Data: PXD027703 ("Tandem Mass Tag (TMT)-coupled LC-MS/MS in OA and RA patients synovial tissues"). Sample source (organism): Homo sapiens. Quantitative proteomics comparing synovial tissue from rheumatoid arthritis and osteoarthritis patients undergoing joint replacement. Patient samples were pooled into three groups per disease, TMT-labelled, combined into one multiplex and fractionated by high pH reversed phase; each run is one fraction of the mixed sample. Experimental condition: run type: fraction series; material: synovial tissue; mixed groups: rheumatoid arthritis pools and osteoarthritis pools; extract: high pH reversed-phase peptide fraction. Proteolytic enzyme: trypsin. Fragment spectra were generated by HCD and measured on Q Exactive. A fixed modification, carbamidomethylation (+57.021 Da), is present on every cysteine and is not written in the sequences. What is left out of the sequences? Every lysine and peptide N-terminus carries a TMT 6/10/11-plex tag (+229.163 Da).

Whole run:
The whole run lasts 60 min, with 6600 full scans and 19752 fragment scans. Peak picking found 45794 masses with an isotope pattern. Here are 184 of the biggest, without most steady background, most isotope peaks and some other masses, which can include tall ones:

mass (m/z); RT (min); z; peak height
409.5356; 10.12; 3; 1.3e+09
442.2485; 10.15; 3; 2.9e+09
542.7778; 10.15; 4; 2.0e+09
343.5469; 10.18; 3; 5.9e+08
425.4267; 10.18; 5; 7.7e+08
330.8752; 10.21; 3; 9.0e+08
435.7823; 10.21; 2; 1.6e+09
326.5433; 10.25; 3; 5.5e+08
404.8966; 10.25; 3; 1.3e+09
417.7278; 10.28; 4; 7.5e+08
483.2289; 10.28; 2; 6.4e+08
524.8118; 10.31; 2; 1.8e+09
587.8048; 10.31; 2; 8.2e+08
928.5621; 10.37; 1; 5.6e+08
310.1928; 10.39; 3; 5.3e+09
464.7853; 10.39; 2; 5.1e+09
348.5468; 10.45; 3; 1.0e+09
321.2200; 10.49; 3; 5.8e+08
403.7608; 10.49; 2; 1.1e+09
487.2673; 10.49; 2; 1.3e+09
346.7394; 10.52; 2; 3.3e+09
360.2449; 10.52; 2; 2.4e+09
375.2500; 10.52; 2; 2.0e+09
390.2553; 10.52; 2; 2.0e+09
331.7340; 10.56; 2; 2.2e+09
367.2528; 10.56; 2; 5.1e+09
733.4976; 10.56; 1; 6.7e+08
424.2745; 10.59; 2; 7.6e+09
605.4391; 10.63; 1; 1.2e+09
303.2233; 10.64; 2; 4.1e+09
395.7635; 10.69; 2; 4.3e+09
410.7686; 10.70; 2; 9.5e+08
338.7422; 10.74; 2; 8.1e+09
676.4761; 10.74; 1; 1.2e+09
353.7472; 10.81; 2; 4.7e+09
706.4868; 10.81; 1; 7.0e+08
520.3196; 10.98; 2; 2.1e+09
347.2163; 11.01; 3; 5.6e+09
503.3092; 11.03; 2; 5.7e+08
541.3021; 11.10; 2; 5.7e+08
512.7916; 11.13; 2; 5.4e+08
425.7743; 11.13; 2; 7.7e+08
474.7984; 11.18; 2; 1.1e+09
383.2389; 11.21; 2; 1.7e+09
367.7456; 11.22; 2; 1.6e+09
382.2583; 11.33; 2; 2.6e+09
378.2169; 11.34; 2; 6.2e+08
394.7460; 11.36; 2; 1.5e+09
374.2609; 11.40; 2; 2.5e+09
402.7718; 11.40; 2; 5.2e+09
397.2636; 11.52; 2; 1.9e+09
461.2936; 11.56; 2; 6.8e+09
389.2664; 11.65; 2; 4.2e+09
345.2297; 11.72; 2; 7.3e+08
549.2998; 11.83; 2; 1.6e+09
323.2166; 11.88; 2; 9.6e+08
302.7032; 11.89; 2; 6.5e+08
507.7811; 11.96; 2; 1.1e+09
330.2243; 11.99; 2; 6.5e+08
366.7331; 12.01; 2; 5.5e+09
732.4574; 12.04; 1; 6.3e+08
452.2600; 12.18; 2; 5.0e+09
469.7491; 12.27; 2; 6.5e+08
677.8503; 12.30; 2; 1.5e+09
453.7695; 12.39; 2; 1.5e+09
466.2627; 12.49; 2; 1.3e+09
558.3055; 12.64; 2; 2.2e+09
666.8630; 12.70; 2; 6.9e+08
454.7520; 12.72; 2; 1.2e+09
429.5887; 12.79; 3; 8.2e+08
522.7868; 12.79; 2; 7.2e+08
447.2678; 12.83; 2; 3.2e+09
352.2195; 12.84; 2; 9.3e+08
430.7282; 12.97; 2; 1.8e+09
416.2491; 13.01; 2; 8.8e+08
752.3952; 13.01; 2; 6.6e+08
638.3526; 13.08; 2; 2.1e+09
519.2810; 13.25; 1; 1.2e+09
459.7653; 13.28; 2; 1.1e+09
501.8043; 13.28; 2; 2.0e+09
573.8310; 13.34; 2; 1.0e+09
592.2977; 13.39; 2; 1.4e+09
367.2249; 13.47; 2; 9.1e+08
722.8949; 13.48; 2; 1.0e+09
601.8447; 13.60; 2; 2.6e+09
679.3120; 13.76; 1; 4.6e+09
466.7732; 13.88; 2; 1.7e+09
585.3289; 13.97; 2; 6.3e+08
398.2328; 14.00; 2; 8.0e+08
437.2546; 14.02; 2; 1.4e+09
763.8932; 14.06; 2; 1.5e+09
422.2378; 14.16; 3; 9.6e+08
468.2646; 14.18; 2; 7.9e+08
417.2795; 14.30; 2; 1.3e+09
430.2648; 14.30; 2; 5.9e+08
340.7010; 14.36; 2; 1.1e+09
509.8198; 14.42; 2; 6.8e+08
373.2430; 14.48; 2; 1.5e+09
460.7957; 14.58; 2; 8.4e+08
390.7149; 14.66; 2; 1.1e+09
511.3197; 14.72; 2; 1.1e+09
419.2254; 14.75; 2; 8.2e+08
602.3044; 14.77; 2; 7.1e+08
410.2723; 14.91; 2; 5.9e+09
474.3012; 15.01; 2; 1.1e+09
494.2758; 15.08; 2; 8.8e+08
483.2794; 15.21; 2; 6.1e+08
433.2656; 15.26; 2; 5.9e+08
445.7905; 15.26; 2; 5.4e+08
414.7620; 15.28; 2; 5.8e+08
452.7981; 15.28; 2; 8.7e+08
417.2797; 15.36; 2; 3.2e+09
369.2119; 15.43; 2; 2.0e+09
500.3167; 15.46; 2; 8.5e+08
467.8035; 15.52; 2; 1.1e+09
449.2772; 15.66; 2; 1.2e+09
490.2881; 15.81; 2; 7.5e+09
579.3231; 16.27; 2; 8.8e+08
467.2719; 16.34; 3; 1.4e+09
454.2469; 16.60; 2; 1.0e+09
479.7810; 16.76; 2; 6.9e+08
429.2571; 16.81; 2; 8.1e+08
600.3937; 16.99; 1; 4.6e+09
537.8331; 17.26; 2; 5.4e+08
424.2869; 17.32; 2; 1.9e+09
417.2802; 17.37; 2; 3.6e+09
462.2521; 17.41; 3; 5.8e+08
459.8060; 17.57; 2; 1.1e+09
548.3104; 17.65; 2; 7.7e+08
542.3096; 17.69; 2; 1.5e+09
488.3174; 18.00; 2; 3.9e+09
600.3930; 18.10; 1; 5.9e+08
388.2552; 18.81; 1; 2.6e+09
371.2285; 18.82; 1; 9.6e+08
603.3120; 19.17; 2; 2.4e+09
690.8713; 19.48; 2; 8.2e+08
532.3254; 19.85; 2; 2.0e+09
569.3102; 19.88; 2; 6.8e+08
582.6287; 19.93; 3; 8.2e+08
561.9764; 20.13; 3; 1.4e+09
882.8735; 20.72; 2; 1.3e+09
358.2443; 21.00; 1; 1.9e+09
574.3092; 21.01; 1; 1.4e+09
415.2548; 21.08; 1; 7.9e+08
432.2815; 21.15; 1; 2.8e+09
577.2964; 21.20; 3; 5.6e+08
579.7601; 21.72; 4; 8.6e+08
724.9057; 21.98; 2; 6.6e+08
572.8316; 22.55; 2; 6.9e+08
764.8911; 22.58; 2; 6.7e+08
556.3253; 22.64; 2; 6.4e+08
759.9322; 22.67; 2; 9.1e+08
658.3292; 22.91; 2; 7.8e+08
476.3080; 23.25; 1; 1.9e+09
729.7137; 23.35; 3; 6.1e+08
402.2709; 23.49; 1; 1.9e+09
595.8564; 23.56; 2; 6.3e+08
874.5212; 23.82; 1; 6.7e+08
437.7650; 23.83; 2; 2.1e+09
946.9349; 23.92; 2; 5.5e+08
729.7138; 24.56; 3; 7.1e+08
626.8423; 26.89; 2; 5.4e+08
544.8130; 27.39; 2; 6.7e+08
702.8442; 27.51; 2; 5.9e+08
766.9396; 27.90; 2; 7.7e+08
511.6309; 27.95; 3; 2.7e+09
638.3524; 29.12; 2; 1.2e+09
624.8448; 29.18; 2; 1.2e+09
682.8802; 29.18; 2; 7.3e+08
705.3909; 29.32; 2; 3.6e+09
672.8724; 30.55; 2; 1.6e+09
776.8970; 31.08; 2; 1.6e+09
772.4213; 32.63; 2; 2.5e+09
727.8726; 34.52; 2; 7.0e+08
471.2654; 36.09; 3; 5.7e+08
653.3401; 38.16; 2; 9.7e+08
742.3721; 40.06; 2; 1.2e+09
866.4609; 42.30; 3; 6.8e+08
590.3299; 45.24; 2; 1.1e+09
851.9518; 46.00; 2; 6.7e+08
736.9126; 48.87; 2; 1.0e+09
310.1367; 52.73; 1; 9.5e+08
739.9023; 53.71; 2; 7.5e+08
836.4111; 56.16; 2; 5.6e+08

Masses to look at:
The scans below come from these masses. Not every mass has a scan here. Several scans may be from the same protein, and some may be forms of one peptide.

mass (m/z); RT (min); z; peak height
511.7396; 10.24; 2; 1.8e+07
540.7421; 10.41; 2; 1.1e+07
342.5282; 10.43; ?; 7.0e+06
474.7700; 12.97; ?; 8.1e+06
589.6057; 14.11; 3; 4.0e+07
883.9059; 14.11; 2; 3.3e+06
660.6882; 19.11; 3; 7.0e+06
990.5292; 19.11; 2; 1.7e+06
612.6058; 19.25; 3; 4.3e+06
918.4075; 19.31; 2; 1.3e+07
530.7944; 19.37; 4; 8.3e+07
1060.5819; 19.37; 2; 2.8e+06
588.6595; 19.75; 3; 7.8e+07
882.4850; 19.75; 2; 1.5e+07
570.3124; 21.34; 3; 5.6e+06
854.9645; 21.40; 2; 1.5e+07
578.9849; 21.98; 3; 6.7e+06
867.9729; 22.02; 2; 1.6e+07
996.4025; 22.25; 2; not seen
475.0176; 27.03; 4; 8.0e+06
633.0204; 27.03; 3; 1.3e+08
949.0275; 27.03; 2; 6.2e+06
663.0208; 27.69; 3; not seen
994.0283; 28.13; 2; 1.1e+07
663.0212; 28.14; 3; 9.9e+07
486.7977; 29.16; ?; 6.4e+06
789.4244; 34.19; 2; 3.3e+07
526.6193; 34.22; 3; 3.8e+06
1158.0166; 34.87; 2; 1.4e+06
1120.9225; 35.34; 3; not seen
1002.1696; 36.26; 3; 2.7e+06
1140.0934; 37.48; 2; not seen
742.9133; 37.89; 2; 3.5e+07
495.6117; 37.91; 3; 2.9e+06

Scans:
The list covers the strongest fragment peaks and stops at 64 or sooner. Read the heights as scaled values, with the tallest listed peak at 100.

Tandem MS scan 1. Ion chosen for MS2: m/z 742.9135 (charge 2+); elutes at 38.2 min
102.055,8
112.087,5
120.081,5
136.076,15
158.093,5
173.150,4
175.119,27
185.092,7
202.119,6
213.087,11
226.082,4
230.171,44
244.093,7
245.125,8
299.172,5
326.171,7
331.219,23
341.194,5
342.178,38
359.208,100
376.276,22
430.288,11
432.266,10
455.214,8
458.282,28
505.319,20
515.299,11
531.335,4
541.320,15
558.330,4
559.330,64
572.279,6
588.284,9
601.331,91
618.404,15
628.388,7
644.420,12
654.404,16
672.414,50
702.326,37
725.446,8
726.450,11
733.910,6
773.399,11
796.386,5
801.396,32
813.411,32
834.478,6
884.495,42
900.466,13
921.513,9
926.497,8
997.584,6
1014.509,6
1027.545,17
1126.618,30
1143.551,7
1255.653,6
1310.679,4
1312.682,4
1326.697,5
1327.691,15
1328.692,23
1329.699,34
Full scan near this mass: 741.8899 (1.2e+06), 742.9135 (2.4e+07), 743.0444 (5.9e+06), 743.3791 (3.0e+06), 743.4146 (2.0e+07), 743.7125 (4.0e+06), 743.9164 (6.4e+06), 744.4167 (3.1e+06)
Explained peaks: 601.331: y5 | 559.330: b3 | 672.414: b4 | 230.171: whole tag | 884.495: b6 | 342.178: y3-NH3 | 813.411: y7 | 1126.618: b8 | 458.282: b2 | 175.119: y1 | 331.219: a1 | 1027.545: y9 | 654.404: b4-H2O | 541.320: b3-H2O | 644.420: a4 | 213.087: internal-PD | 430.288: a2 | 102.055: E immonium | 245.125: y2-NH3 | 455.214: internal-PDLE | 926.497: y8 | 185.092: internal-PS | 326.171: internal-IPD | 733.910: parent-H2O^2 | 997.584: b7 | 158.093: y1-NH3 | 341.194: y3-H2O | 796.386: y7-NH3 | 112.087: R-NH3 immonium | 531.335: a3
Proposed peptide: EVTIPDLEPSR
Assignment confidence: 0.99
Source protein: Tenascin-X (TNXB, P22105)

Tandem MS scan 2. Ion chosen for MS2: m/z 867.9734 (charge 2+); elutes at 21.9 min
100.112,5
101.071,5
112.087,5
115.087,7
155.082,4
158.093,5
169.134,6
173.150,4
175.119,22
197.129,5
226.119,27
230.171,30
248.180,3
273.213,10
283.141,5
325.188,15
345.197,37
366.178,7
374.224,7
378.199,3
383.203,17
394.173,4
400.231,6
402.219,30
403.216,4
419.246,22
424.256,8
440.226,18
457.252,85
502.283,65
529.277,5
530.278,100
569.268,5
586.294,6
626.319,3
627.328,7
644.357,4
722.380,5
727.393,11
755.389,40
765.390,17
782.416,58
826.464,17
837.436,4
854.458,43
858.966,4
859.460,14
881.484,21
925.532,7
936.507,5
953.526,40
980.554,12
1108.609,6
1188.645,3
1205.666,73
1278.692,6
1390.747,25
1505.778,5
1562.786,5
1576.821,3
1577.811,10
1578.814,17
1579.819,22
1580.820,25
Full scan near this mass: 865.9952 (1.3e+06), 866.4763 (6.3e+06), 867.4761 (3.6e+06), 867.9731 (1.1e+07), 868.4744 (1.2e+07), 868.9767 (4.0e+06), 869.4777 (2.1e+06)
Explained peaks: 530.278: b3 | 457.252: y4 | 1205.666: y11 | 502.283: a3 | 782.416: y7 | 854.458: b6 | 953.526: b7 | 755.389: b5 | 345.197: b1 | 230.171: whole tag | 402.219: b2 | 226.119: internal-QP | 1390.747: y13 | 175.119: y1 | 881.484: y8 | 440.226: y4-NH3 | 826.464: a6 | 765.390: y7-NH3 | 383.203: y3-NH3 | 325.188: internal-PQV | 859.460: parent-NH3^2 | 980.554: y9 | 727.393: a5 | 424.256: internal-PQVV | 925.532: a7 | 627.328: b4 | 374.224: a2 | 586.294: y5 | 1278.692: b10 | 169.134: internal-VP-CO | 1108.609: y10 | 400.231: y3 | 101.071: Q immonium | 569.268: y5-NH3 | 112.087: R-NH3 immonium | 283.141: internal-GQP | 158.093: y1-NH3 | 197.129: internal-VP | 936.507: b7-NH3 | 858.966: parent-H2O^2 | 837.436: b6-NH3 | 155.082: internal-GP | 1188.645: y11-NH3
Proposed peptide: DGQPQVVPVEGPQR
Assignment confidence: 0.99
Source protein: Tenascin-X (TNXB, P22105)

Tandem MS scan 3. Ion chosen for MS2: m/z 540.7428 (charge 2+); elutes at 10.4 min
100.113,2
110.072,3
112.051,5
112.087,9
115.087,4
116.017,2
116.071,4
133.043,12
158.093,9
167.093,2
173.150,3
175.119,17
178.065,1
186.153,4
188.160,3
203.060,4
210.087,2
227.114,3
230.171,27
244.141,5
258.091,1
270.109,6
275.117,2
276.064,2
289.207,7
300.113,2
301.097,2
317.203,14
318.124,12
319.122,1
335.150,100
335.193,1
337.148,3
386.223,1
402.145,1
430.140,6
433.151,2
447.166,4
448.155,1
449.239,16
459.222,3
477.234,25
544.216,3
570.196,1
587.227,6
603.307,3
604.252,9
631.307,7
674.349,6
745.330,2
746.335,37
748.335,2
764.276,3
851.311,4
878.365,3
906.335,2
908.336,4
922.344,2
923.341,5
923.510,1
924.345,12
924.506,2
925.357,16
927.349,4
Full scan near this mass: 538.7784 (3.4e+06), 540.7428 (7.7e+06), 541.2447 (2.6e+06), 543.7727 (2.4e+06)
Explained peaks: 335.150: y2 | 746.335: b5 | 230.171: whole tag | 477.234: b2 | 175.119: y1 | 449.239: a2 | 317.203: b1 | 318.124: y2-NH3 | 133.043: C(cam) immonium | 112.087: R-NH3 immonium | 158.093: y1-NH3 | 604.252: y5 | 289.207: a1 | 631.307: b4 | 587.227: y5-NH3 | 270.109: internal-PGD | 430.140: internal-CPGD | 459.222: b2-H2O | 764.276: y6 | 433.151: y3-NH3 | 276.064: internal-DC | 258.091: internal-CP
Proposed peptide: SCPGDCR
Assignment confidence: 0.98
Source protein: Tenascin-X (TNXB, P22105)

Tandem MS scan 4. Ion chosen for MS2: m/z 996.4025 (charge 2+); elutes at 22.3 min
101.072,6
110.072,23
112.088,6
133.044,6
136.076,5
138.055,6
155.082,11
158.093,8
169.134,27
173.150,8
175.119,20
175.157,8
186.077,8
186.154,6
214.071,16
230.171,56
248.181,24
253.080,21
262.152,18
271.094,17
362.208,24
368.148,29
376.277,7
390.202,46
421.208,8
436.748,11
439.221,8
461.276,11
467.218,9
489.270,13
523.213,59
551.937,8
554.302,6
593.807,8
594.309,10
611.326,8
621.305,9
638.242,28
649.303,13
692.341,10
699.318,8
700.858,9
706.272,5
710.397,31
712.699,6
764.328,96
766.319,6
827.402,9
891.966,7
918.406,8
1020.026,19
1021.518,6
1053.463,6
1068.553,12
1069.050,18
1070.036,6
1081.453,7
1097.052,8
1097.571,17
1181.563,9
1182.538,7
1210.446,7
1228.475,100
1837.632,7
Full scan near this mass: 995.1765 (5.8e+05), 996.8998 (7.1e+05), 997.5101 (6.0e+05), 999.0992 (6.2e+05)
Explained peaks: 1228.475: y11 | 764.328: b4 | 523.213: y4 | 230.171: whole tag | 390.202: b1 | 638.242: y5 | 362.208: a1 | 175.119: y1 | 649.303: b3 | 489.270: b2 | 155.082: internal-PG | 461.276: a2 | 621.305: a3 | 918.406: b6 | 158.093: y1-NH3 | 133.044: C(cam) immonium | 112.088: R-NH3 immonium | 136.076: Y immonium
Proposed peptide: CVCDPGYTGDDCGMR
Assignment confidence: 0.99
Source protein: Tenascin-X (TNXB, P22105)

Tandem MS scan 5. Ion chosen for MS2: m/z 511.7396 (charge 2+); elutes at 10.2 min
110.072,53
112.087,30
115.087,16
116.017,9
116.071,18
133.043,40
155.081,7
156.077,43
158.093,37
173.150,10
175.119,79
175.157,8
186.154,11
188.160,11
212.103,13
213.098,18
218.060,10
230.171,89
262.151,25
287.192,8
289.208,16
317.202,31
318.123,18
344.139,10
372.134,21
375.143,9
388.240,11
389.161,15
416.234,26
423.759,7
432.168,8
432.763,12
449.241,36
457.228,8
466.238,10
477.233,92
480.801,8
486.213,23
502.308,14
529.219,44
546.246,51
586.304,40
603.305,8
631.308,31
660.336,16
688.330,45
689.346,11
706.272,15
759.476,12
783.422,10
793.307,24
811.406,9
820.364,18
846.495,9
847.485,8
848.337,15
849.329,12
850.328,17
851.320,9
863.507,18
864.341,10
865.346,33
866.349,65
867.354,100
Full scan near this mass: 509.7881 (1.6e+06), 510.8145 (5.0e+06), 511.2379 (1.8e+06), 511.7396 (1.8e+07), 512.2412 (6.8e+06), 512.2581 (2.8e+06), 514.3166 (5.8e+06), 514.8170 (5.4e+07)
Explained peaks: 477.233: b2 | 230.171: whole tag | 175.119: y1 | 546.246: y5 | 688.330: b5 | 529.219: y5-NH3 | 133.043: C(cam) immonium | 158.093: y1-NH3 | 449.241: a2 | 317.202: b1 | 631.308: b4 | 112.087: R-NH3 immonium | 372.134: internal-CPGG | 318.123: y2-NH3 | 660.336: a5 | 289.208: a1 | 706.272: y6 | 212.103: internal-PGG | 375.143: y3-NH3 | 432.168: y4-NH3
Proposed peptide: SCPGGCR
Assignment confidence: 0.99
Source protein: Tenascin-X (TNXB, P22105)

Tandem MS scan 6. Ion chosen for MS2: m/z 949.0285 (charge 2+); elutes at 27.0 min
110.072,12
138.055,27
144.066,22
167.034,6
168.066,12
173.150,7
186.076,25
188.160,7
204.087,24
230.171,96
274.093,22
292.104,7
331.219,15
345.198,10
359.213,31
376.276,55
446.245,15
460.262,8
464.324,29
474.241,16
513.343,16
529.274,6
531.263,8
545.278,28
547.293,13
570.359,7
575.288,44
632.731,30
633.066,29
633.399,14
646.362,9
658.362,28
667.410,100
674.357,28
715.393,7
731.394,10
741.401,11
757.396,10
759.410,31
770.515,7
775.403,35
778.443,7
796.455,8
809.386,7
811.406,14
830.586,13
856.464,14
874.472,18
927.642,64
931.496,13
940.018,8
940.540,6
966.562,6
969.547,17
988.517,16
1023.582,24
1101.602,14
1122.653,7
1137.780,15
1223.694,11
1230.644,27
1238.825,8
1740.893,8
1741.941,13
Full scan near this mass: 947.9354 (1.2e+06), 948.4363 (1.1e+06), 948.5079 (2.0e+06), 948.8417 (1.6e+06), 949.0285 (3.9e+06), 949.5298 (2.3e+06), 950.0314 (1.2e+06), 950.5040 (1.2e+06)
Explained peaks: 667.410: y4 | 230.171: whole tag | 376.276: y1 | 575.288: b3 | 775.403: b5 | 359.213: b1 | 674.357: b4 | 1230.644: b10 | 1023.582: y8 | 874.472: b6 | 988.517: b8 | 446.245: b2 | 331.219: a1 | 1101.602: b9 | 856.464: b6-H2O | 931.496: b7 | 547.293: a3 | 110.072: H immonium | 1223.694: y10 | 757.396: b5-H2O | 646.362: a4 | 796.455: y5 | 940.018: parent-H2O^2 | 570.359: y3 | 1122.653: y9 | 778.443: y5-H2O | 966.562: y7
Proposed peptide: ESEVTVGGLEPGHK
Assignment confidence: 0.99
Source protein: Tenascin-X (TNXB, P22105)

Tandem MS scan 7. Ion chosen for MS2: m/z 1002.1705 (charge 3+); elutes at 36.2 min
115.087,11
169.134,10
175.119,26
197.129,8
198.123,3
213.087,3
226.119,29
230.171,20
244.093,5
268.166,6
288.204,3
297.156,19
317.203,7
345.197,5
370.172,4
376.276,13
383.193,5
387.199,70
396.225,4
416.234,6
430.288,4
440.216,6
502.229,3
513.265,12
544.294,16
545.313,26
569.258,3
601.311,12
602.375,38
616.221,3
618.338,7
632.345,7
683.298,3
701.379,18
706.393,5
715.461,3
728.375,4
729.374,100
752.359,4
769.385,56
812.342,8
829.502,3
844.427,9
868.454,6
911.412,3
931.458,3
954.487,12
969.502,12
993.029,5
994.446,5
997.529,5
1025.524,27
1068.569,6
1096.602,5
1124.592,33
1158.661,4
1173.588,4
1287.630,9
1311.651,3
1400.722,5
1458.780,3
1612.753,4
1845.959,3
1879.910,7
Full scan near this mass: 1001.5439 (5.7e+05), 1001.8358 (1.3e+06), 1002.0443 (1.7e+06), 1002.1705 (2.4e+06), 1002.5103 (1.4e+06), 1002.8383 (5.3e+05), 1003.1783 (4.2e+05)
Explained peaks: 729.374: b5 | 387.199: y3 | 769.385: y7 | 1124.592: b9 | 226.119: internal-QP | 1025.524: b8 | 175.119: y1 | 230.171: whole tag | 297.156: internal-PQA | 701.379: a5 | 544.294: b3 | 969.502: y9 | 954.487: b7 | 601.311: b4 | 169.134: internal-VP-CO | 197.129: internal-VP | 1879.910: y18 | 317.203: a1 | 1068.569: y10 | 416.234: b2 | 268.166: internal-AVP | 868.454: y8 | 440.216: internal-PVAGD | 244.093: internal-EN | 345.197: b1 | 383.193: internal-PGLD | 1096.602: a9 | 997.529: a8 | 370.172: y3-NH3 | 396.225: internal-PQAV | 752.359: y7-NH3 | 1612.753: y15 | 502.229: y4 | 569.258: internal-PVAGDE | 931.458: y18-H2O^2 | 198.123: internal-QP-CO | 213.087: internal-DP | 1311.651: y12
Proposed peptide: DAQGQPQAVPVAGDENEVTVPGLDPDR as its M+1 isotope
Assignment confidence: 0.99
Source protein: Tenascin-X (TNXB, P22105)

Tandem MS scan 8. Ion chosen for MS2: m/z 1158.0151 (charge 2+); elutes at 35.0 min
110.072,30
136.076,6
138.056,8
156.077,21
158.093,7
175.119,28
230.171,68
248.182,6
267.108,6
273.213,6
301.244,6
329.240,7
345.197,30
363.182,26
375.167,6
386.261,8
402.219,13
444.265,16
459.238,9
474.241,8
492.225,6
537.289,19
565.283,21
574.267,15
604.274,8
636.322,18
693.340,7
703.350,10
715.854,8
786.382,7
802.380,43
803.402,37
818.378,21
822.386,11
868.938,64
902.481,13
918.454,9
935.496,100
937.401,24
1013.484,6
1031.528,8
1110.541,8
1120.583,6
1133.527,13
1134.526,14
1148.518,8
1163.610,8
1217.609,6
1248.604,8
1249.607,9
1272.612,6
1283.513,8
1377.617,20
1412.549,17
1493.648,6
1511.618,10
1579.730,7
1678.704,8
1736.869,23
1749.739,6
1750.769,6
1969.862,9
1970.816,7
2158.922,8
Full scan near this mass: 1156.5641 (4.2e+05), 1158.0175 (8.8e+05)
Explained peaks: 230.171: whole tag | 803.402: y7 | 345.197: b1 | 175.119: y1 | 363.182: y3 | 565.283: b3 | 1377.617: y12 | 537.289: a3 | 636.322: b4 | 1412.549: b11 | 402.219: b2 | 902.481: y8 | 822.386: b6 | 1511.618: b12 | 1678.704: y15 | 1031.528: y9 | 1148.518: parent-H2O^2 | 1283.513: b10 | 693.340: b5 | 158.093: y1-NH3 | 786.382: y7-NH3 | 136.076: Y immonium | 1749.739: y16 | 492.225: y4
Proposed peptide: DGYAGEDCGEEVPTIEGMR as its M+1 isotope
Assignment confidence: 0.99
Source protein: Tenascin-X (TNXB, P22105)

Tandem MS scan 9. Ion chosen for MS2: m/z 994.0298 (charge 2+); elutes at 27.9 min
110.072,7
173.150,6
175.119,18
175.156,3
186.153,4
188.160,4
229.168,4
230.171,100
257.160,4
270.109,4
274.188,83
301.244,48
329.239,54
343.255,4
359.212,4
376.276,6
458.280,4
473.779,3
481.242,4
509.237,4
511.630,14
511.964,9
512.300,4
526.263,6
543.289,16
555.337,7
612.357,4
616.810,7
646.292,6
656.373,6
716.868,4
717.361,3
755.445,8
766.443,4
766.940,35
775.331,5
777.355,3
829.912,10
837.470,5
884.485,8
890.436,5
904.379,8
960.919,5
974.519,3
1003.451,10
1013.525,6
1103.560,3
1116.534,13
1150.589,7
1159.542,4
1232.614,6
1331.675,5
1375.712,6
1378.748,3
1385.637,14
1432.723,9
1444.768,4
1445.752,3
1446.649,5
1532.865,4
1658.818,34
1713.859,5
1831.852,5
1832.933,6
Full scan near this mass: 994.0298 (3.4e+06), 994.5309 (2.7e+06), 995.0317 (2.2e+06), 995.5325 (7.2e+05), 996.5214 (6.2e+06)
Explained peaks: 230.171: whole tag | 274.188: y2 | 329.239: b1 | 301.244: a1 | 1658.818: y16 | 175.119: y1 | 543.289: y5 | 829.912: y16^2 | 1432.723: y14 | 884.485: y8 | 755.445: y7 | 555.337: b3 | 1150.589: y10 | 616.810: b10^2 | 110.072: H immonium | 1013.525: y9 | 526.263: y5-NH3 | 656.373: y6 | 1375.712: y13 | 1232.614: b10 | 1713.859: b15 | 837.470: b7 | 1331.675: b11 | 716.868: y14^2 | 612.357: b4 | 1444.768: b12 | 257.160: y2-NH3 | 270.109: internal-PGD | 509.237: internal-PEGPGA | 974.519: b8
Proposed peptide: VPEGPGAHEEVLPGDVR
Assignment confidence: 0.99
Source protein: Tenascin-X (TNXB, P22105)

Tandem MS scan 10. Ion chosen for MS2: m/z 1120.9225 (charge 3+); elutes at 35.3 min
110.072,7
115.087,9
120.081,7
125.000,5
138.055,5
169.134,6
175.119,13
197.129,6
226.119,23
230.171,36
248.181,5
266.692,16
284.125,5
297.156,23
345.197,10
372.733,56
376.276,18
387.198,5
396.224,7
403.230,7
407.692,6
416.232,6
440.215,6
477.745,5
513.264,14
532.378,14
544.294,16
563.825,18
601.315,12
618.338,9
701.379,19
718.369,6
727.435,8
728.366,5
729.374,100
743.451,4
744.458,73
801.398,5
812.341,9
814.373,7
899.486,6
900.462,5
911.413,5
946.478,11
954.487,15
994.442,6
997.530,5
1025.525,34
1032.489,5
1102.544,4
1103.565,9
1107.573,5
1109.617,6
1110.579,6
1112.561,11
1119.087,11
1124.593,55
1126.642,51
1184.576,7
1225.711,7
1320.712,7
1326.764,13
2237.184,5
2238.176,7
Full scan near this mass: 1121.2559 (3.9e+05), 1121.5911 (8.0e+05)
Explained peaks: 729.374: b5 | 744.458: y4 | 372.733: y4^2 | 1124.593: b9 | 1126.642: y8 | 230.171: whole tag | 1025.525: b8 | 226.119: internal-QP | 297.156: internal-PQA | 701.379: a5 | 563.825: y8^2 | 376.276: y1 | 544.294: b3 | 266.692: y2^2 | 954.487: b7 | 532.378: y2 | 1326.764: y10 | 601.315: b4 | 1119.087: y19^2 | 345.197: b1 | 727.435: y4-NH3 | 396.224: internal-PQAV | 2238.176: y19+i | 1320.712: b11 | 1225.711: y9 | 416.232: b2 | 440.215: internal-PVAGD | 1109.617: y8-NH3 | 899.486: y14^2 | 197.129: internal-VP | 169.134: internal-VP-CO | 1110.579: y19-NH3^2 | 997.530: a8 | 1107.573: b9-NH3 | 2237.184: y19
Proposed peptide: DAQGQPQAVPVAGDENEVTVPGLDPDRK
Assignment confidence: 0.99
Source protein: Tenascin-X (TNXB, P22105)

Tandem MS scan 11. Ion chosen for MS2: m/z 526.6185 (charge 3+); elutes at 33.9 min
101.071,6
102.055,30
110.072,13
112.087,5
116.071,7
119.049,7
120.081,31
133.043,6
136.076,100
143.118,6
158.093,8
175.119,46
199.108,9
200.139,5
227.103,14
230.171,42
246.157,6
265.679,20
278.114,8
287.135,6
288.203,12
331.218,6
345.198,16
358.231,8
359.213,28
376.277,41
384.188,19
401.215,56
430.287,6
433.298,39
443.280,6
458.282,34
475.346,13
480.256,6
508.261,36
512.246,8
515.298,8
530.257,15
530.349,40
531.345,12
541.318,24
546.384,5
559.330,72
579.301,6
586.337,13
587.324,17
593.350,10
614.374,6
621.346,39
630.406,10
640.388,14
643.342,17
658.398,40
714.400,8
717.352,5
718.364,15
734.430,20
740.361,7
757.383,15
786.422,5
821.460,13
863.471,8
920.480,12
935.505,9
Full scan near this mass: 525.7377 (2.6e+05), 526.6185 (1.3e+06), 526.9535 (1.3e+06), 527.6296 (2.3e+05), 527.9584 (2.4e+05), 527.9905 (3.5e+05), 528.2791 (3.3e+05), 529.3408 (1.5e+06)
Explained peaks: 136.076: Y immonium | 559.330: b3 | 401.215: y3 | 175.119: y1 | 230.171: whole tag | 658.398: b4 | 458.282: b2 | 102.055: E immonium | 359.213: b1 | 541.318: b3-H2O | 384.188: y3-NH3 | 643.342: y5 | 757.383: y6 | 530.257: y4 | 227.103: internal-EP | 640.388: b4-H2O | 821.460: b5 | 630.406: a4 | 199.108: internal-EP-CO | 935.505: b6 | 158.093: y1-NH3 | 512.246: y4-H2O | 278.114: internal-YN | 740.361: y6-NH3 | 331.218: a1 | 430.287: a2 | 287.135: y2-NH3 | 112.087: R-NH3 immonium
Proposed peptide: EVTVYNLEPER
Assignment confidence: 0.99
Source protein: Tenascin-X (TNXB, P22105)

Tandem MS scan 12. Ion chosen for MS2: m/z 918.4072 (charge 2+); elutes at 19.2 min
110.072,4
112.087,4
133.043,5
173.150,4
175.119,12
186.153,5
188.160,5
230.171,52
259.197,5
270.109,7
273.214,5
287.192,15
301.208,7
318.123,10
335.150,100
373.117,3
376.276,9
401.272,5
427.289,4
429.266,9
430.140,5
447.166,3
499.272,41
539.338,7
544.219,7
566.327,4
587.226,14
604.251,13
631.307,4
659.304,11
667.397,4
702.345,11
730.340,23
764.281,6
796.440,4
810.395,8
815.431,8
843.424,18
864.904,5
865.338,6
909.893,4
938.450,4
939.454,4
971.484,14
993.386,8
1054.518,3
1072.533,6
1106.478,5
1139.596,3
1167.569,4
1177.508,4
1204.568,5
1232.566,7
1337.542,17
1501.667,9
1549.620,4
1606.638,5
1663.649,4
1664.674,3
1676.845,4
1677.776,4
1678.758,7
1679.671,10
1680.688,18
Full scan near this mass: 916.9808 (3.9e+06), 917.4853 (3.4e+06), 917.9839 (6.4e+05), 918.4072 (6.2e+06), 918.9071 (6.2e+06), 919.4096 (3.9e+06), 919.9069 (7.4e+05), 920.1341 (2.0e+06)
Explained peaks: 335.150: y2 | 230.171: whole tag | 499.272: b3 | 730.340: b5 | 843.424: b6 | 1337.542: y11 | 287.192: b1 | 971.484: b7 | 587.226: y5-NH3 | 604.251: y5 | 175.119: y1 | 702.345: a5 | 659.304: b4 | 318.123: y2-NH3 | 1501.667: b12 | 815.431: a6 | 993.386: y8 | 1232.566: b9 | 270.109: internal-PGD | 1072.533: b8 | 865.338: y7 | 764.281: y6 | 1106.478: y9 | 1204.568: a9 | 430.140: internal-CPGD | 133.043: C(cam) immonium | 259.197: a1 | 1549.620: y13 | 1177.508: y10 | 631.307: a4 | 112.087: R-NH3 immonium | 909.893: parent-NH3^2 | 1054.518: b8-H2O | 373.117: internal-PDC
Proposed peptide: GPDCAIQTCPGDCR
Assignment confidence: 0.99
Source protein: Tenascin-X (TNXB, P22105)
Further peaks fit a co-eluting peptide: AQHEDQVEQYK/2 at m/z 916.98, with 376.276: y1 | 429.266: b2 | 539.338: y2 | 566.327: b3 | 667.397: y3 | 796.440: y4 | 810.395: b5 | 938.450: b6

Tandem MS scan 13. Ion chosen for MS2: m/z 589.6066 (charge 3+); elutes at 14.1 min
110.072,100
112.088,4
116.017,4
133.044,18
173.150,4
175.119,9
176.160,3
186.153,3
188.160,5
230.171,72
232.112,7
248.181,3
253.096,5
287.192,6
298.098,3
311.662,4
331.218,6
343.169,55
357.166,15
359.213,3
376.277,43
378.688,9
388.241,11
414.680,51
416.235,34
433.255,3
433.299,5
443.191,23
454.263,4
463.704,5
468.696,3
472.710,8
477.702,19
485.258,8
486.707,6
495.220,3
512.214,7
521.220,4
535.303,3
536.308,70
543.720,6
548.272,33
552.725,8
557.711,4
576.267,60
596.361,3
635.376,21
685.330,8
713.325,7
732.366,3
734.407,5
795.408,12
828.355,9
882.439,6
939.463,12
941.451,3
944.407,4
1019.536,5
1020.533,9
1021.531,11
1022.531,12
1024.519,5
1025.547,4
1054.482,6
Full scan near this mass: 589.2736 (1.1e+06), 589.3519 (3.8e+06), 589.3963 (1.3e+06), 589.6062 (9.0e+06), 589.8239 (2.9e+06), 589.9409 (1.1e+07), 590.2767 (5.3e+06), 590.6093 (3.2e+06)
Explained peaks: 110.072: H immonium | 230.171: whole tag | 536.308: y2 | 576.267: b3 | 414.680: b5^2 | 376.277: y1 | 416.235: b2 | 548.272: a3 | 443.191: b6^2 | 635.376: y3 | 477.702: b7-H2O^2 | 133.044: C(cam) immonium | 357.166: b4^2 | 939.463: y6 | 795.408: y4 | 388.241: a2 | 828.355: b5 | 685.330: a4 | 713.325: b4 | 1054.482: y7 | 486.707: b7^2 | 287.192: b1 | 882.439: y5 | 253.096: internal-HD | 298.098: internal-CH
Proposed peptide: GECHDGSCVCK
Assignment confidence: 0.99
Source protein: Tenascin-X (TNXB, P22105)

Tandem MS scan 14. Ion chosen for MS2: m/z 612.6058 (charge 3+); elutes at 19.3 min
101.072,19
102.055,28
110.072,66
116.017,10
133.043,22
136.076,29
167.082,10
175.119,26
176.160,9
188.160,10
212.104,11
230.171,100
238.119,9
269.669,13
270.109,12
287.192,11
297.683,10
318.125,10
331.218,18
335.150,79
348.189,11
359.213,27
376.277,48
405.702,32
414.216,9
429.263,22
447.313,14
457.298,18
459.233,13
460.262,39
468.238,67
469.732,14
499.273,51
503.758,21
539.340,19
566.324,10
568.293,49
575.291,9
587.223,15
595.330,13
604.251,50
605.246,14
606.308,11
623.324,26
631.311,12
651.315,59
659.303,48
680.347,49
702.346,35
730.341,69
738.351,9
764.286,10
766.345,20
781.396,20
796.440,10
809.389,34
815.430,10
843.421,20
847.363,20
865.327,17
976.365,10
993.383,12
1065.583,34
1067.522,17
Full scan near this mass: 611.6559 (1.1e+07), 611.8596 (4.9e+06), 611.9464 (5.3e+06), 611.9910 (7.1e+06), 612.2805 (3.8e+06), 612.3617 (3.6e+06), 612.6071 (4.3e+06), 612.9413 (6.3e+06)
The same neutral mass as scan 12, in a different charge state and at about the same time. Recurring here: that scan's b5, b6, y1, y2, y5, y6, y7 and y8.
Explained peaks: 230.171: whole tag | 335.150: y2 | 730.341: b5 | 499.273: b3 | 604.251: y5 | 659.303: b4 | 702.346: a5 | 175.119: y1 | 133.043: C(cam) immonium | 843.421: b6 | 101.072: Q immonium | 865.327: y7 | 587.223: y5-NH3 | 270.109: internal-PGD | 993.383: y8 | 631.311: a4 | 287.192: b1 | 815.430: a6 | 318.125: y2-NH3 | 976.365: y8-NH3 | 764.286: y6
Proposed peptide: GPDCAIQTCPGDCR
Assignment confidence: 0.99
Source protein: Tenascin-X (TNXB, P22105)

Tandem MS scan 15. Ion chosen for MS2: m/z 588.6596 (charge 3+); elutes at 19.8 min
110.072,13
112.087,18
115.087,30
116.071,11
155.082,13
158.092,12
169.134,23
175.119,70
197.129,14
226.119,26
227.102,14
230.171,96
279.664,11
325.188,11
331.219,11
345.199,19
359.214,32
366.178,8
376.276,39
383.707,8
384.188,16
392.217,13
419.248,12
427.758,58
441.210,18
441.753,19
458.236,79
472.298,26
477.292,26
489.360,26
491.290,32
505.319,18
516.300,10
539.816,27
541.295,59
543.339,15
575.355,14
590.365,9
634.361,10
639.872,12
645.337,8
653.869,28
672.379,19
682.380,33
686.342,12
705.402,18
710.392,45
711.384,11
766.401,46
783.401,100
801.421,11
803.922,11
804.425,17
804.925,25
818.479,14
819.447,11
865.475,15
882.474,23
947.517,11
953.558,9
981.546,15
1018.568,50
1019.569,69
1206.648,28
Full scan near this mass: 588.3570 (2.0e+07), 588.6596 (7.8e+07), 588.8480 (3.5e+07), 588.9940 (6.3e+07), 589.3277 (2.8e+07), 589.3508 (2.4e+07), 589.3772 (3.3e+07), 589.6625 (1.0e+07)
Explained peaks: 783.401: y7 | 230.171: whole tag | 458.236: y4 | 175.119: y1 | 541.295: b3-NH3 | 766.401: b5-NH3 | 710.392: y13^2 | 682.380: b11^2 | 491.290: b7^2 | 653.869: b10^2 | 1206.648: y11 | 539.816: b8^2 | 226.119: internal-PQ | 882.474: y8 | 169.134: internal-VP-CO | 345.199: b1 | 441.753: b6^2 | 441.210: y4-NH3 | 112.087: R-NH3 immonium | 384.188: y3-NH3 | 865.475: b6-NH3 | 981.546: y9 | 197.129: internal-VP | 227.102: internal-PE | 392.217: b5^2 | 155.082: internal-GP | 686.342: y6 | 158.092: y1-NH3 | 325.188: internal-PQV | 279.664: b3^2 | 383.707: b5-NH3^2
Proposed peptide: DGRPQVVPVEGPER
Assignment confidence: 0.99
Source protein: Tenascin-X (TNXB, P22105)

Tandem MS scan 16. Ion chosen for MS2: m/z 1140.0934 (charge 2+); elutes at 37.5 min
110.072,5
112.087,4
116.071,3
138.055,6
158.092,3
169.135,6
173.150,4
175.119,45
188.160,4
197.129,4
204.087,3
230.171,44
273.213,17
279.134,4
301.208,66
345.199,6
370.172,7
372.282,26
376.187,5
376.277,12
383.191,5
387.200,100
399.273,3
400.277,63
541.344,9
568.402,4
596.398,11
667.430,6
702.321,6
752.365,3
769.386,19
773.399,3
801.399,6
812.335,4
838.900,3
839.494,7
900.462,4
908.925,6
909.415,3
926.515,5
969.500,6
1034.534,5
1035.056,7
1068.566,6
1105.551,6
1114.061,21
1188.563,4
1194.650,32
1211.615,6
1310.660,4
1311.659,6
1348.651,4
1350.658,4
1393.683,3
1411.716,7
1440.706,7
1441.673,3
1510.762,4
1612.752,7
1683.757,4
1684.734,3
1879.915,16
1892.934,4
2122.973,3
Explained peaks: 387.200: y3 | 301.208: b1 | 400.277: b2 | 175.119: y1 | 230.171: whole tag | 372.282: a2 | 769.386: y7 | 273.213: a1 | 1879.915: y18 | 596.398: b4 | 1440.706: y13 | 839.494: b7 | 1411.716: b12 | 370.172: y3-NH3 | 1612.752: y15 | 169.135: internal-VP-CO | 969.500: y9 | 667.430: b5 | 1211.615: b10 | 1311.659: y12 | 1068.566: y10 | 383.191: internal-PGLD | 197.129: internal-VP | 112.087: R-NH3 immonium | 568.402: a4 | 158.092: y1-NH3 | 752.365: y7-NH3
Proposed peptide: AVPVAGDENEVTVPGLDPDR
Assignment confidence: 0.99
Source protein: Tenascin-X (TNXB, P22105)

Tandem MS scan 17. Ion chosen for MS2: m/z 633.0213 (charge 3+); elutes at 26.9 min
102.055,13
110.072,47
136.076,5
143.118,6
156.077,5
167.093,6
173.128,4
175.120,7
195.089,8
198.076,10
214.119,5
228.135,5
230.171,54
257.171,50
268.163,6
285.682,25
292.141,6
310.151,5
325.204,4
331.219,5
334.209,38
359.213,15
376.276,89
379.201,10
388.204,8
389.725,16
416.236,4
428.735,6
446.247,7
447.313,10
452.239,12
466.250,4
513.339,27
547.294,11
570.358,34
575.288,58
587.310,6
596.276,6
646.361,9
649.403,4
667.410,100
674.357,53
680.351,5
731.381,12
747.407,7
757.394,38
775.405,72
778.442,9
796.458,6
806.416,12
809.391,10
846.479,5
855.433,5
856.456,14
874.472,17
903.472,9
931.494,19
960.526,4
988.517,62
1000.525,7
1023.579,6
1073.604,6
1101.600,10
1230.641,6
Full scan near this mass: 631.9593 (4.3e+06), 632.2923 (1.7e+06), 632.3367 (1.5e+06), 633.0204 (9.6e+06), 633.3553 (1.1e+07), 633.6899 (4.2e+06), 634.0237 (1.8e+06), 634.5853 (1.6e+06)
The same neutral mass as scan 6, at another charge and at about the same time. Recurring here: scan 6's b8, b9, b10, y1, y3, y4, y5 and y8.
Explained peaks: 667.410: y4 | 376.276: y1 | 775.405: b5 | 988.517: b8 | 575.288: b3 | 230.171: whole tag | 674.357: b4 | 257.171: y2^2 | 110.072: H immonium | 334.209: y4^2 | 757.394: b5-H2O | 570.358: y3 | 513.339: y2 | 285.682: y3^2 | 931.494: b7 | 874.472: b6 | 389.725: y5-H2O^2 | 359.213: b1 | 856.456: b6-H2O | 102.055: E immonium | 547.294: a3 | 1101.600: b9 | 778.442: y5-H2O | 646.361: a4 | 195.089: internal-GH | 446.247: b2 | 747.407: a5 | 1073.604: a9 | 1230.641: b10 | 1023.579: y8 | 292.141: internal-PGH | 796.458: y5 | 167.093: internal-GH-CO | 846.479: a6 | 331.219: a1 | 228.135: internal-GGL | 214.119: internal-VGG | 960.526: a8 | 649.403: y4-H2O
Proposed peptide: ESEVTVGGLEPGHK
Assignment confidence: 0.99
Source protein: Tenascin-X (TNXB, P22105)

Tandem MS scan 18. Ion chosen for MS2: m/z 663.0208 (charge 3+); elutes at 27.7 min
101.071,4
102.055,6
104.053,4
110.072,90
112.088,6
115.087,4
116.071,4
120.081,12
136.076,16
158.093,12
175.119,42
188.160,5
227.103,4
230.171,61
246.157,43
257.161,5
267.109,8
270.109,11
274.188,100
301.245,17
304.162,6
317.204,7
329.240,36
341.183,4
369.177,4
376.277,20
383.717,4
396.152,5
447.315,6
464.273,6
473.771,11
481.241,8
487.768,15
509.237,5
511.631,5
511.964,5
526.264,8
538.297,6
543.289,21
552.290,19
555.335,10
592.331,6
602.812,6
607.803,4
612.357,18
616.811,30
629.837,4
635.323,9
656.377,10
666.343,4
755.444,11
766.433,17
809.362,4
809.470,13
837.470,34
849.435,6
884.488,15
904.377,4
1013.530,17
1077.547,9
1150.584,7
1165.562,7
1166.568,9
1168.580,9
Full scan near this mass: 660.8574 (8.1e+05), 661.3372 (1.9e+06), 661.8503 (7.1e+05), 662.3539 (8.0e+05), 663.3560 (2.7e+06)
Same neutral mass as scan 9, at another charge and at about the same time. Recurring here: that scan's y1, y2, y5, y6, y7, y8, y9 and y10.
Explained peaks: 274.188: y2 | 110.072: H immonium | 230.171: whole tag | 175.119: y1 | 329.240: b1 | 837.470: b7 | 616.811: b10^2 | 543.289: y5 | 552.290: b9^2 | 612.357: b4 | 1013.530: y9 | 301.245: a1 | 766.433: b6 | 884.488: y8 | 487.768: b8^2 | 809.470: a7 | 158.093: y1-NH3 | 270.109: internal-PGD | 755.444: y7 | 555.335: b3 | 656.377: y6 | 526.264: y5-NH3 | 267.109: internal-HE | 1150.584: y10 | 112.088: R-NH3 immonium | 102.055: E immonium | 257.161: y2-NH3 | 396.152: internal-HEE | 509.237: internal-PEGPGA | 666.343: b11^2 | 369.177: internal-PGDV | 227.103: internal-PE | 607.803: b10-H2O^2
Proposed peptide: VPEGPGAHEEVLPGDVR
Assignment confidence: 0.99
Source protein: Tenascin-X (TNXB, P22105)

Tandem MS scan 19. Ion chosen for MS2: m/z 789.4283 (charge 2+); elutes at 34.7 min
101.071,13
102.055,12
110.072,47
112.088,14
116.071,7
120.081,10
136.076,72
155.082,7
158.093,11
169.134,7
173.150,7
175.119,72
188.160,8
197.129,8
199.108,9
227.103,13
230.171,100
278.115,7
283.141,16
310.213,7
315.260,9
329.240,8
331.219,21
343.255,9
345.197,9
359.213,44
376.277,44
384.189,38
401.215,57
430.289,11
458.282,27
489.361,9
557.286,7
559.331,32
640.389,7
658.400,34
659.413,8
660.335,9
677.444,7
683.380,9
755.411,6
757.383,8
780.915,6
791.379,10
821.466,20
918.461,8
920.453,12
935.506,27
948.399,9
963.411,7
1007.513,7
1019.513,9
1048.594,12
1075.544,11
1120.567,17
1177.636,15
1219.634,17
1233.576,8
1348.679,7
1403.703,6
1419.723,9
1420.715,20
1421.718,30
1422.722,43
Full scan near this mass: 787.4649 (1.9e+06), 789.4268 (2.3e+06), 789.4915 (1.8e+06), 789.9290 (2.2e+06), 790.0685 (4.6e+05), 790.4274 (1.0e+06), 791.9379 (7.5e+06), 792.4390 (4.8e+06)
Same neutral mass as scan 11, at another charge. The peaks in common include that scan's b2, b3, b4, b5, b6, y1, y3 and y6.
Explained peaks: 230.171: whole tag | 175.119: y1 | 136.076: Y immonium | 401.215: y3 | 359.213: b1 | 384.189: y3-NH3 | 658.400: b4 | 559.331: b3 | 935.506: b6 | 458.282: b2 | 331.219: a1 | 821.466: b5 | 1219.634: y10 | 1120.567: y9 | 1177.636: b8 | 112.088: R-NH3 immonium | 227.103: internal-EP | 102.055: E immonium | 920.453: y7 | 1048.594: b7 | 430.289: a2 | 158.093: y1-NH3 | 199.108: internal-EP-CO | 1019.513: y8 | 757.383: y6 | 640.389: b4-H2O | 278.115: internal-YN | 780.915: parent-NH3^2
Proposed peptide: EVTVYNLEPER
Assignment confidence: 0.90
Source protein: Tenascin-X (TNXB, P22105)

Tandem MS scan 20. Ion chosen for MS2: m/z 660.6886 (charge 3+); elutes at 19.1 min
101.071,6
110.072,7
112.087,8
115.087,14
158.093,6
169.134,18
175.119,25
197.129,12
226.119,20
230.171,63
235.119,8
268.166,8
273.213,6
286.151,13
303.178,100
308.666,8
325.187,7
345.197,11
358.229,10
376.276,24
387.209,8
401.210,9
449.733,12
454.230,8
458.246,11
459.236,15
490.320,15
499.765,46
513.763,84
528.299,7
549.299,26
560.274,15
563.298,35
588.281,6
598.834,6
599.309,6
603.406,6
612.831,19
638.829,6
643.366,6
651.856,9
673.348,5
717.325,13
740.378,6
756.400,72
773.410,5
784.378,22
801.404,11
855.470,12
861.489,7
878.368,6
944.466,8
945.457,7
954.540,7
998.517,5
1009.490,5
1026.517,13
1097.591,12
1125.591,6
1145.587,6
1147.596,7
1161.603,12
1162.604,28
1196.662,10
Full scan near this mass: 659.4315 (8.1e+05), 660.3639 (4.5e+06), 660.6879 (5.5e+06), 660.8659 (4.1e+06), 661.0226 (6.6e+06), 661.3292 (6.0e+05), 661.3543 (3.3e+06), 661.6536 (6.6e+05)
Explained peaks: 303.178: y2 | 513.763: b7^2 | 756.400: y7 | 230.171: whole tag | 563.298: b8^2 | 175.119: y1 | 784.378: b5-NH3 | 226.119: internal-QP | 612.831: b9^2 | 169.134: internal-VP-CO | 560.274: y5 | 286.151: y2-NH3 | 1026.517: b7 | 197.129: internal-VP | 855.470: y8 | 449.733: b6^2 | 1097.591: a8 | 801.404: b5 | 345.197: b1 | 401.210: b5^2 | 308.666: b3^2 | 268.166: internal-PVA | 454.230: internal-PVAAD | 112.087: R-NH3 immonium | 325.187: internal-PQV | 954.540: y9 | 101.071: Q immonium | 740.378: y14^2 | 158.093: y1-NH3 | 1125.591: b8 | 673.348: b4 | 998.517: a7 | 773.410: b13-NH3^2 | 1009.490: b7-NH3
Proposed peptide: DRDGQPQVVPVAADQR
Assignment confidence: 0.99
Source protein: Tenascin-X (TNXB, P22105)
Further peaks fit a co-eluting peptide: NDEELNK/2 at m/z 660.36, with 376.276: y1 | 490.320: y2 | 588.281: b3 | 603.406: y3 | 717.325: b4 | 861.489: y5

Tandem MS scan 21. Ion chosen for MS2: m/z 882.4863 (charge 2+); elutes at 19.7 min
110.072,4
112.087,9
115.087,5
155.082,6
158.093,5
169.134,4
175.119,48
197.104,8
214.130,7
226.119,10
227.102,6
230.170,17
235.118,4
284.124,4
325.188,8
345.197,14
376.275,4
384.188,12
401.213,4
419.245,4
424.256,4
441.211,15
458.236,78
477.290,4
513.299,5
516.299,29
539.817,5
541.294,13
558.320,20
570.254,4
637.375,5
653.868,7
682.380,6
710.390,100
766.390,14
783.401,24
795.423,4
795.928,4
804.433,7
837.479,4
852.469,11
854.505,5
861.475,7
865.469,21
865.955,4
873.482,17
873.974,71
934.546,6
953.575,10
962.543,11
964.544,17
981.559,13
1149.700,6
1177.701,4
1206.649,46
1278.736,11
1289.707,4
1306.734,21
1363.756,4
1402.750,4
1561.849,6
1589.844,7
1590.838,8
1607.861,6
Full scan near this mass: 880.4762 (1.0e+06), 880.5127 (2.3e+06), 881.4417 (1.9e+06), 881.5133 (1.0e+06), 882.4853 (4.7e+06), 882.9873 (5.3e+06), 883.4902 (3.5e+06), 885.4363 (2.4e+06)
Same neutral mass as scan 15, in a different charge state and at about the same time. Shared peaks include scan 15's b8^2, b10^2, b11^2, y1, y4, y7, y11 and y13^2.
Explained peaks: 710.390: y13^2 | 458.236: y4 | 873.974: parent-NH3^2 | 175.119: y1 | 1206.649: y11 | 783.401: y7 | 1306.734: b10 | 865.469: b6-NH3 | 558.320: b3 | 873.482: parent-H2O^2 | 230.170: whole tag | 964.544: b7-NH3 | 441.211: y4-NH3 | 345.197: b1 | 541.294: b3-NH3 | 384.188: y3-NH3 | 1278.736: a10 | 226.119: internal-PQ | 112.087: R-NH3 immonium | 1590.838: b13+i | 325.188: internal-PQV | 1589.844: b13 | 653.868: b10^2 | 214.130: internal-GR | 1149.700: a9 | 1561.849: a13 | 227.102: internal-PE | 155.082: internal-GP | 682.380: b11^2 | 158.093: y1-NH3 | 539.817: b8^2 | 1177.701: b9 | 424.256: internal-PQVV | 795.928: b13^2+i | 401.213: y3 | 1402.750: y13-NH3 | 1363.756: b11 | 570.254: y5-NH3 | 795.423: b13^2 | 1289.707: b10-NH3 | 284.124: internal-EGP
Proposed peptide: DGRPQVVPVEGPER
Assignment confidence: 0.99
Source protein: Tenascin-X (TNXB, P22105)

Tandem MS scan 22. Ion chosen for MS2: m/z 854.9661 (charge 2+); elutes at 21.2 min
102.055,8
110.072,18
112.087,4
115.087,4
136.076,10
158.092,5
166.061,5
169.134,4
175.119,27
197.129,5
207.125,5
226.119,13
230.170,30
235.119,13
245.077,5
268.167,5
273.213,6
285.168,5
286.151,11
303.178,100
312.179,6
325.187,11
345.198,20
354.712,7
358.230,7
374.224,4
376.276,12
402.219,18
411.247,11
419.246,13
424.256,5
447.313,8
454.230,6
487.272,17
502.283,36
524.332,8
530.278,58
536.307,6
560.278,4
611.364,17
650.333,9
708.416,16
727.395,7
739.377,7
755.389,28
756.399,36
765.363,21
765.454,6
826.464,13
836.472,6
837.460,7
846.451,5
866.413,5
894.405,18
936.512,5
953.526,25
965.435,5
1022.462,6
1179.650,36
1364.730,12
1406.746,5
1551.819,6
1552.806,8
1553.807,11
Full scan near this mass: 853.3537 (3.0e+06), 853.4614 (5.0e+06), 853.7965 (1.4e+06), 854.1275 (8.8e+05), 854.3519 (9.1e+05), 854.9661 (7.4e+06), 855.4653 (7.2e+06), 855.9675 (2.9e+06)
Compared with scan 20, this peptide measures about 271.13 Da lighter. Shared peaks include that scan's b1, y1, y2, y5 and y7. Moved by the same mass: that scan's b4 to 402.219 (b2 here), b5 to 530.278 (b3 here), b7 to 755.389 (b5 here).
Explained peaks: 303.178: y2 | 530.278: b3 | 502.283: a3 | 1179.650: y11 | 756.399: y7 | 230.170: whole tag | 755.389: b5 | 175.119: y1 | 953.526: b7 | 345.198: b1 | 402.219: b2 | 226.119: internal-QP | 1364.730: y13 | 286.151: y2-NH3 | 325.187: internal-PQV | 727.395: a5 | 837.460: y8-H2O | 739.377: y7-NH3 | 454.230: internal-PVAAD | 1406.746: b12 | 424.256: internal-PQVV | 197.129: internal-VP | 846.451: parent-NH3^2 | 268.167: internal-PVA | 285.168: y2-H2O | 158.092: y1-NH3 | 112.087: R-NH3 immonium | 169.134: internal-VP-CO | 374.224: a2 | 560.278: y5
Proposed peptide: DGQPQVVPVAADQR
Assignment confidence: 0.99
Source protein: Tenascin-X (TNXB, P22105)

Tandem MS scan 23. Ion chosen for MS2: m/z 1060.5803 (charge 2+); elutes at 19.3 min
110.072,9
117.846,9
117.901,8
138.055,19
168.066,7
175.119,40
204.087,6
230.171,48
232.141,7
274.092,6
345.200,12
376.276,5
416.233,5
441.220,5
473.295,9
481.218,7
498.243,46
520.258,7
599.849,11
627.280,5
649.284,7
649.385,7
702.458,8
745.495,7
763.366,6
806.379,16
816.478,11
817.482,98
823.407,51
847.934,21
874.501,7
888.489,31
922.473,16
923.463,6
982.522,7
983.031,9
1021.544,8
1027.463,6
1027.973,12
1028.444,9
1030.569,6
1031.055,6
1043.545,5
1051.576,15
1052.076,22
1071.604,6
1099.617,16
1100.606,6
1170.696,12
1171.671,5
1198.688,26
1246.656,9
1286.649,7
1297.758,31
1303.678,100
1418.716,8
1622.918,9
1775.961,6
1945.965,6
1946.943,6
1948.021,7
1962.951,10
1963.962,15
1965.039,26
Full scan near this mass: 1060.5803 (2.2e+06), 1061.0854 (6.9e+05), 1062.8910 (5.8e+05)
Explained peaks: 1303.678: y12 | 817.482: b3 | 823.407: y7 | 230.171: whole tag | 498.243: y4 | 175.119: y1 | 1297.758: b8 | 888.489: y14^2 | 1198.688: b7 | 1052.076: parent-NH3^2 | 922.473: y8 | 806.379: y7-NH3 | 1099.617: b6 | 1051.576: parent-H2O^2 | 345.200: b1 | 1170.696: a7 | 599.849: b7^2 | 1246.656: y11 | 110.072: H immonium | 1622.918: b11 | 473.295: internal-KD | 702.458: b2 | 1021.544: y9 | 1418.716: y13 | 649.385: b8^2 | 874.501: b4 | 481.218: y4-NH3 | 1286.649: y12-NH3 | 1775.961: y14 | 441.220: y3 | 627.280: y5
Proposed peptide: DKDGPQVVPVEGHER
Assignment confidence: 0.99
Source protein: Tenascin-X (TNXB, P22105)

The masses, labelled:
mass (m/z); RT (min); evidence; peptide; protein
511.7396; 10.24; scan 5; SCPGGCR; TNXB
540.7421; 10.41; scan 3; SCPGDCR; TNXB
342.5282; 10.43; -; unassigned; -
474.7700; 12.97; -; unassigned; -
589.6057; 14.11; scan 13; GECHDGSCVCK; TNXB
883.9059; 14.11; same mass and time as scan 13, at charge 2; GECHDGSCVCK; TNXB
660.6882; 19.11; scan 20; DRDGQPQVVPVAADQR; TNXB
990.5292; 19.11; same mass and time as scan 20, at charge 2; DRDGQPQVVPVAADQR; TNXB
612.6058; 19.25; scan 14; GPDCAIQTCPGDCR; TNXB
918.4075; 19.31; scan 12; GPDCAIQTCPGDCR; TNXB
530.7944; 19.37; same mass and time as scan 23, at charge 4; DKDGPQVVPVEGHER; TNXB
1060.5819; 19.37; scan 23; DKDGPQVVPVEGHER; TNXB
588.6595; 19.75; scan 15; DGRPQVVPVEGPER; TNXB
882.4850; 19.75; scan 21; DGRPQVVPVEGPER; TNXB
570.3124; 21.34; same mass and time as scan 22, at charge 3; DGQPQVVPVAADQR; TNXB
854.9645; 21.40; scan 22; DGQPQVVPVAADQR; TNXB
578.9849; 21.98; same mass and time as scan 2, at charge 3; DGQPQVVPVEGPQR; TNXB
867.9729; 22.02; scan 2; DGQPQVVPVEGPQR; TNXB
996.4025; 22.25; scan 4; CVCDPGYTGDDCGMR; TNXB
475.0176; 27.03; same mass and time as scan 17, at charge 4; ESEVTVGGLEPGHK; TNXB
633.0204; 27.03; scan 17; ESEVTVGGLEPGHK; TNXB
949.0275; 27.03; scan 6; ESEVTVGGLEPGHK; TNXB
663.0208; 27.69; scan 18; VPEGPGAHEEVLPGDVR; TNXB
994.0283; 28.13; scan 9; VPEGPGAHEEVLPGDVR; TNXB
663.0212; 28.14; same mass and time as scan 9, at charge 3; VPEGPGAHEEVLPGDVR; TNXB
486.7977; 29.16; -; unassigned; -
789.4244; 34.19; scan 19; EVTVYNLEPER; TNXB
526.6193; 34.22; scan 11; EVTVYNLEPER; TNXB
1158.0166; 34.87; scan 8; DGYAGEDCGEEVPTIEGMR as its M+1 isotope; TNXB
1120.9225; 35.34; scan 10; DAQGQPQAVPVAGDENEVTVPGLDPDRK; TNXB
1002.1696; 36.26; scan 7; DAQGQPQAVPVAGDENEVTVPGLDPDR as its M+1 isotope; TNXB
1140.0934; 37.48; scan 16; AVPVAGDENEVTVPGLDPDR; TNXB
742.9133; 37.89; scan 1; EVTIPDLEPSR; TNXB
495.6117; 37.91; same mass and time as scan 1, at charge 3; EVTIPDLEPSR; TNXB

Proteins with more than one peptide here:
- Scans 1, 2, 3, 4, 5, 6, 7, 8, 9, 10, 11, 12, 13, 14, 15, 16, 17, 18, 19, 20, 21, 22 and 23: 18 peptides of Tenascin-X (TNXB, P22105). These scans cover residues 264-278, 465-471, 558-564, 711-724, 727-756, 997-1013, 1100-1113, 1197-1210, 1297-1324, 1422-1435, 1512-1536, 1613-1639 and 1710-1724 of its 4244 residues.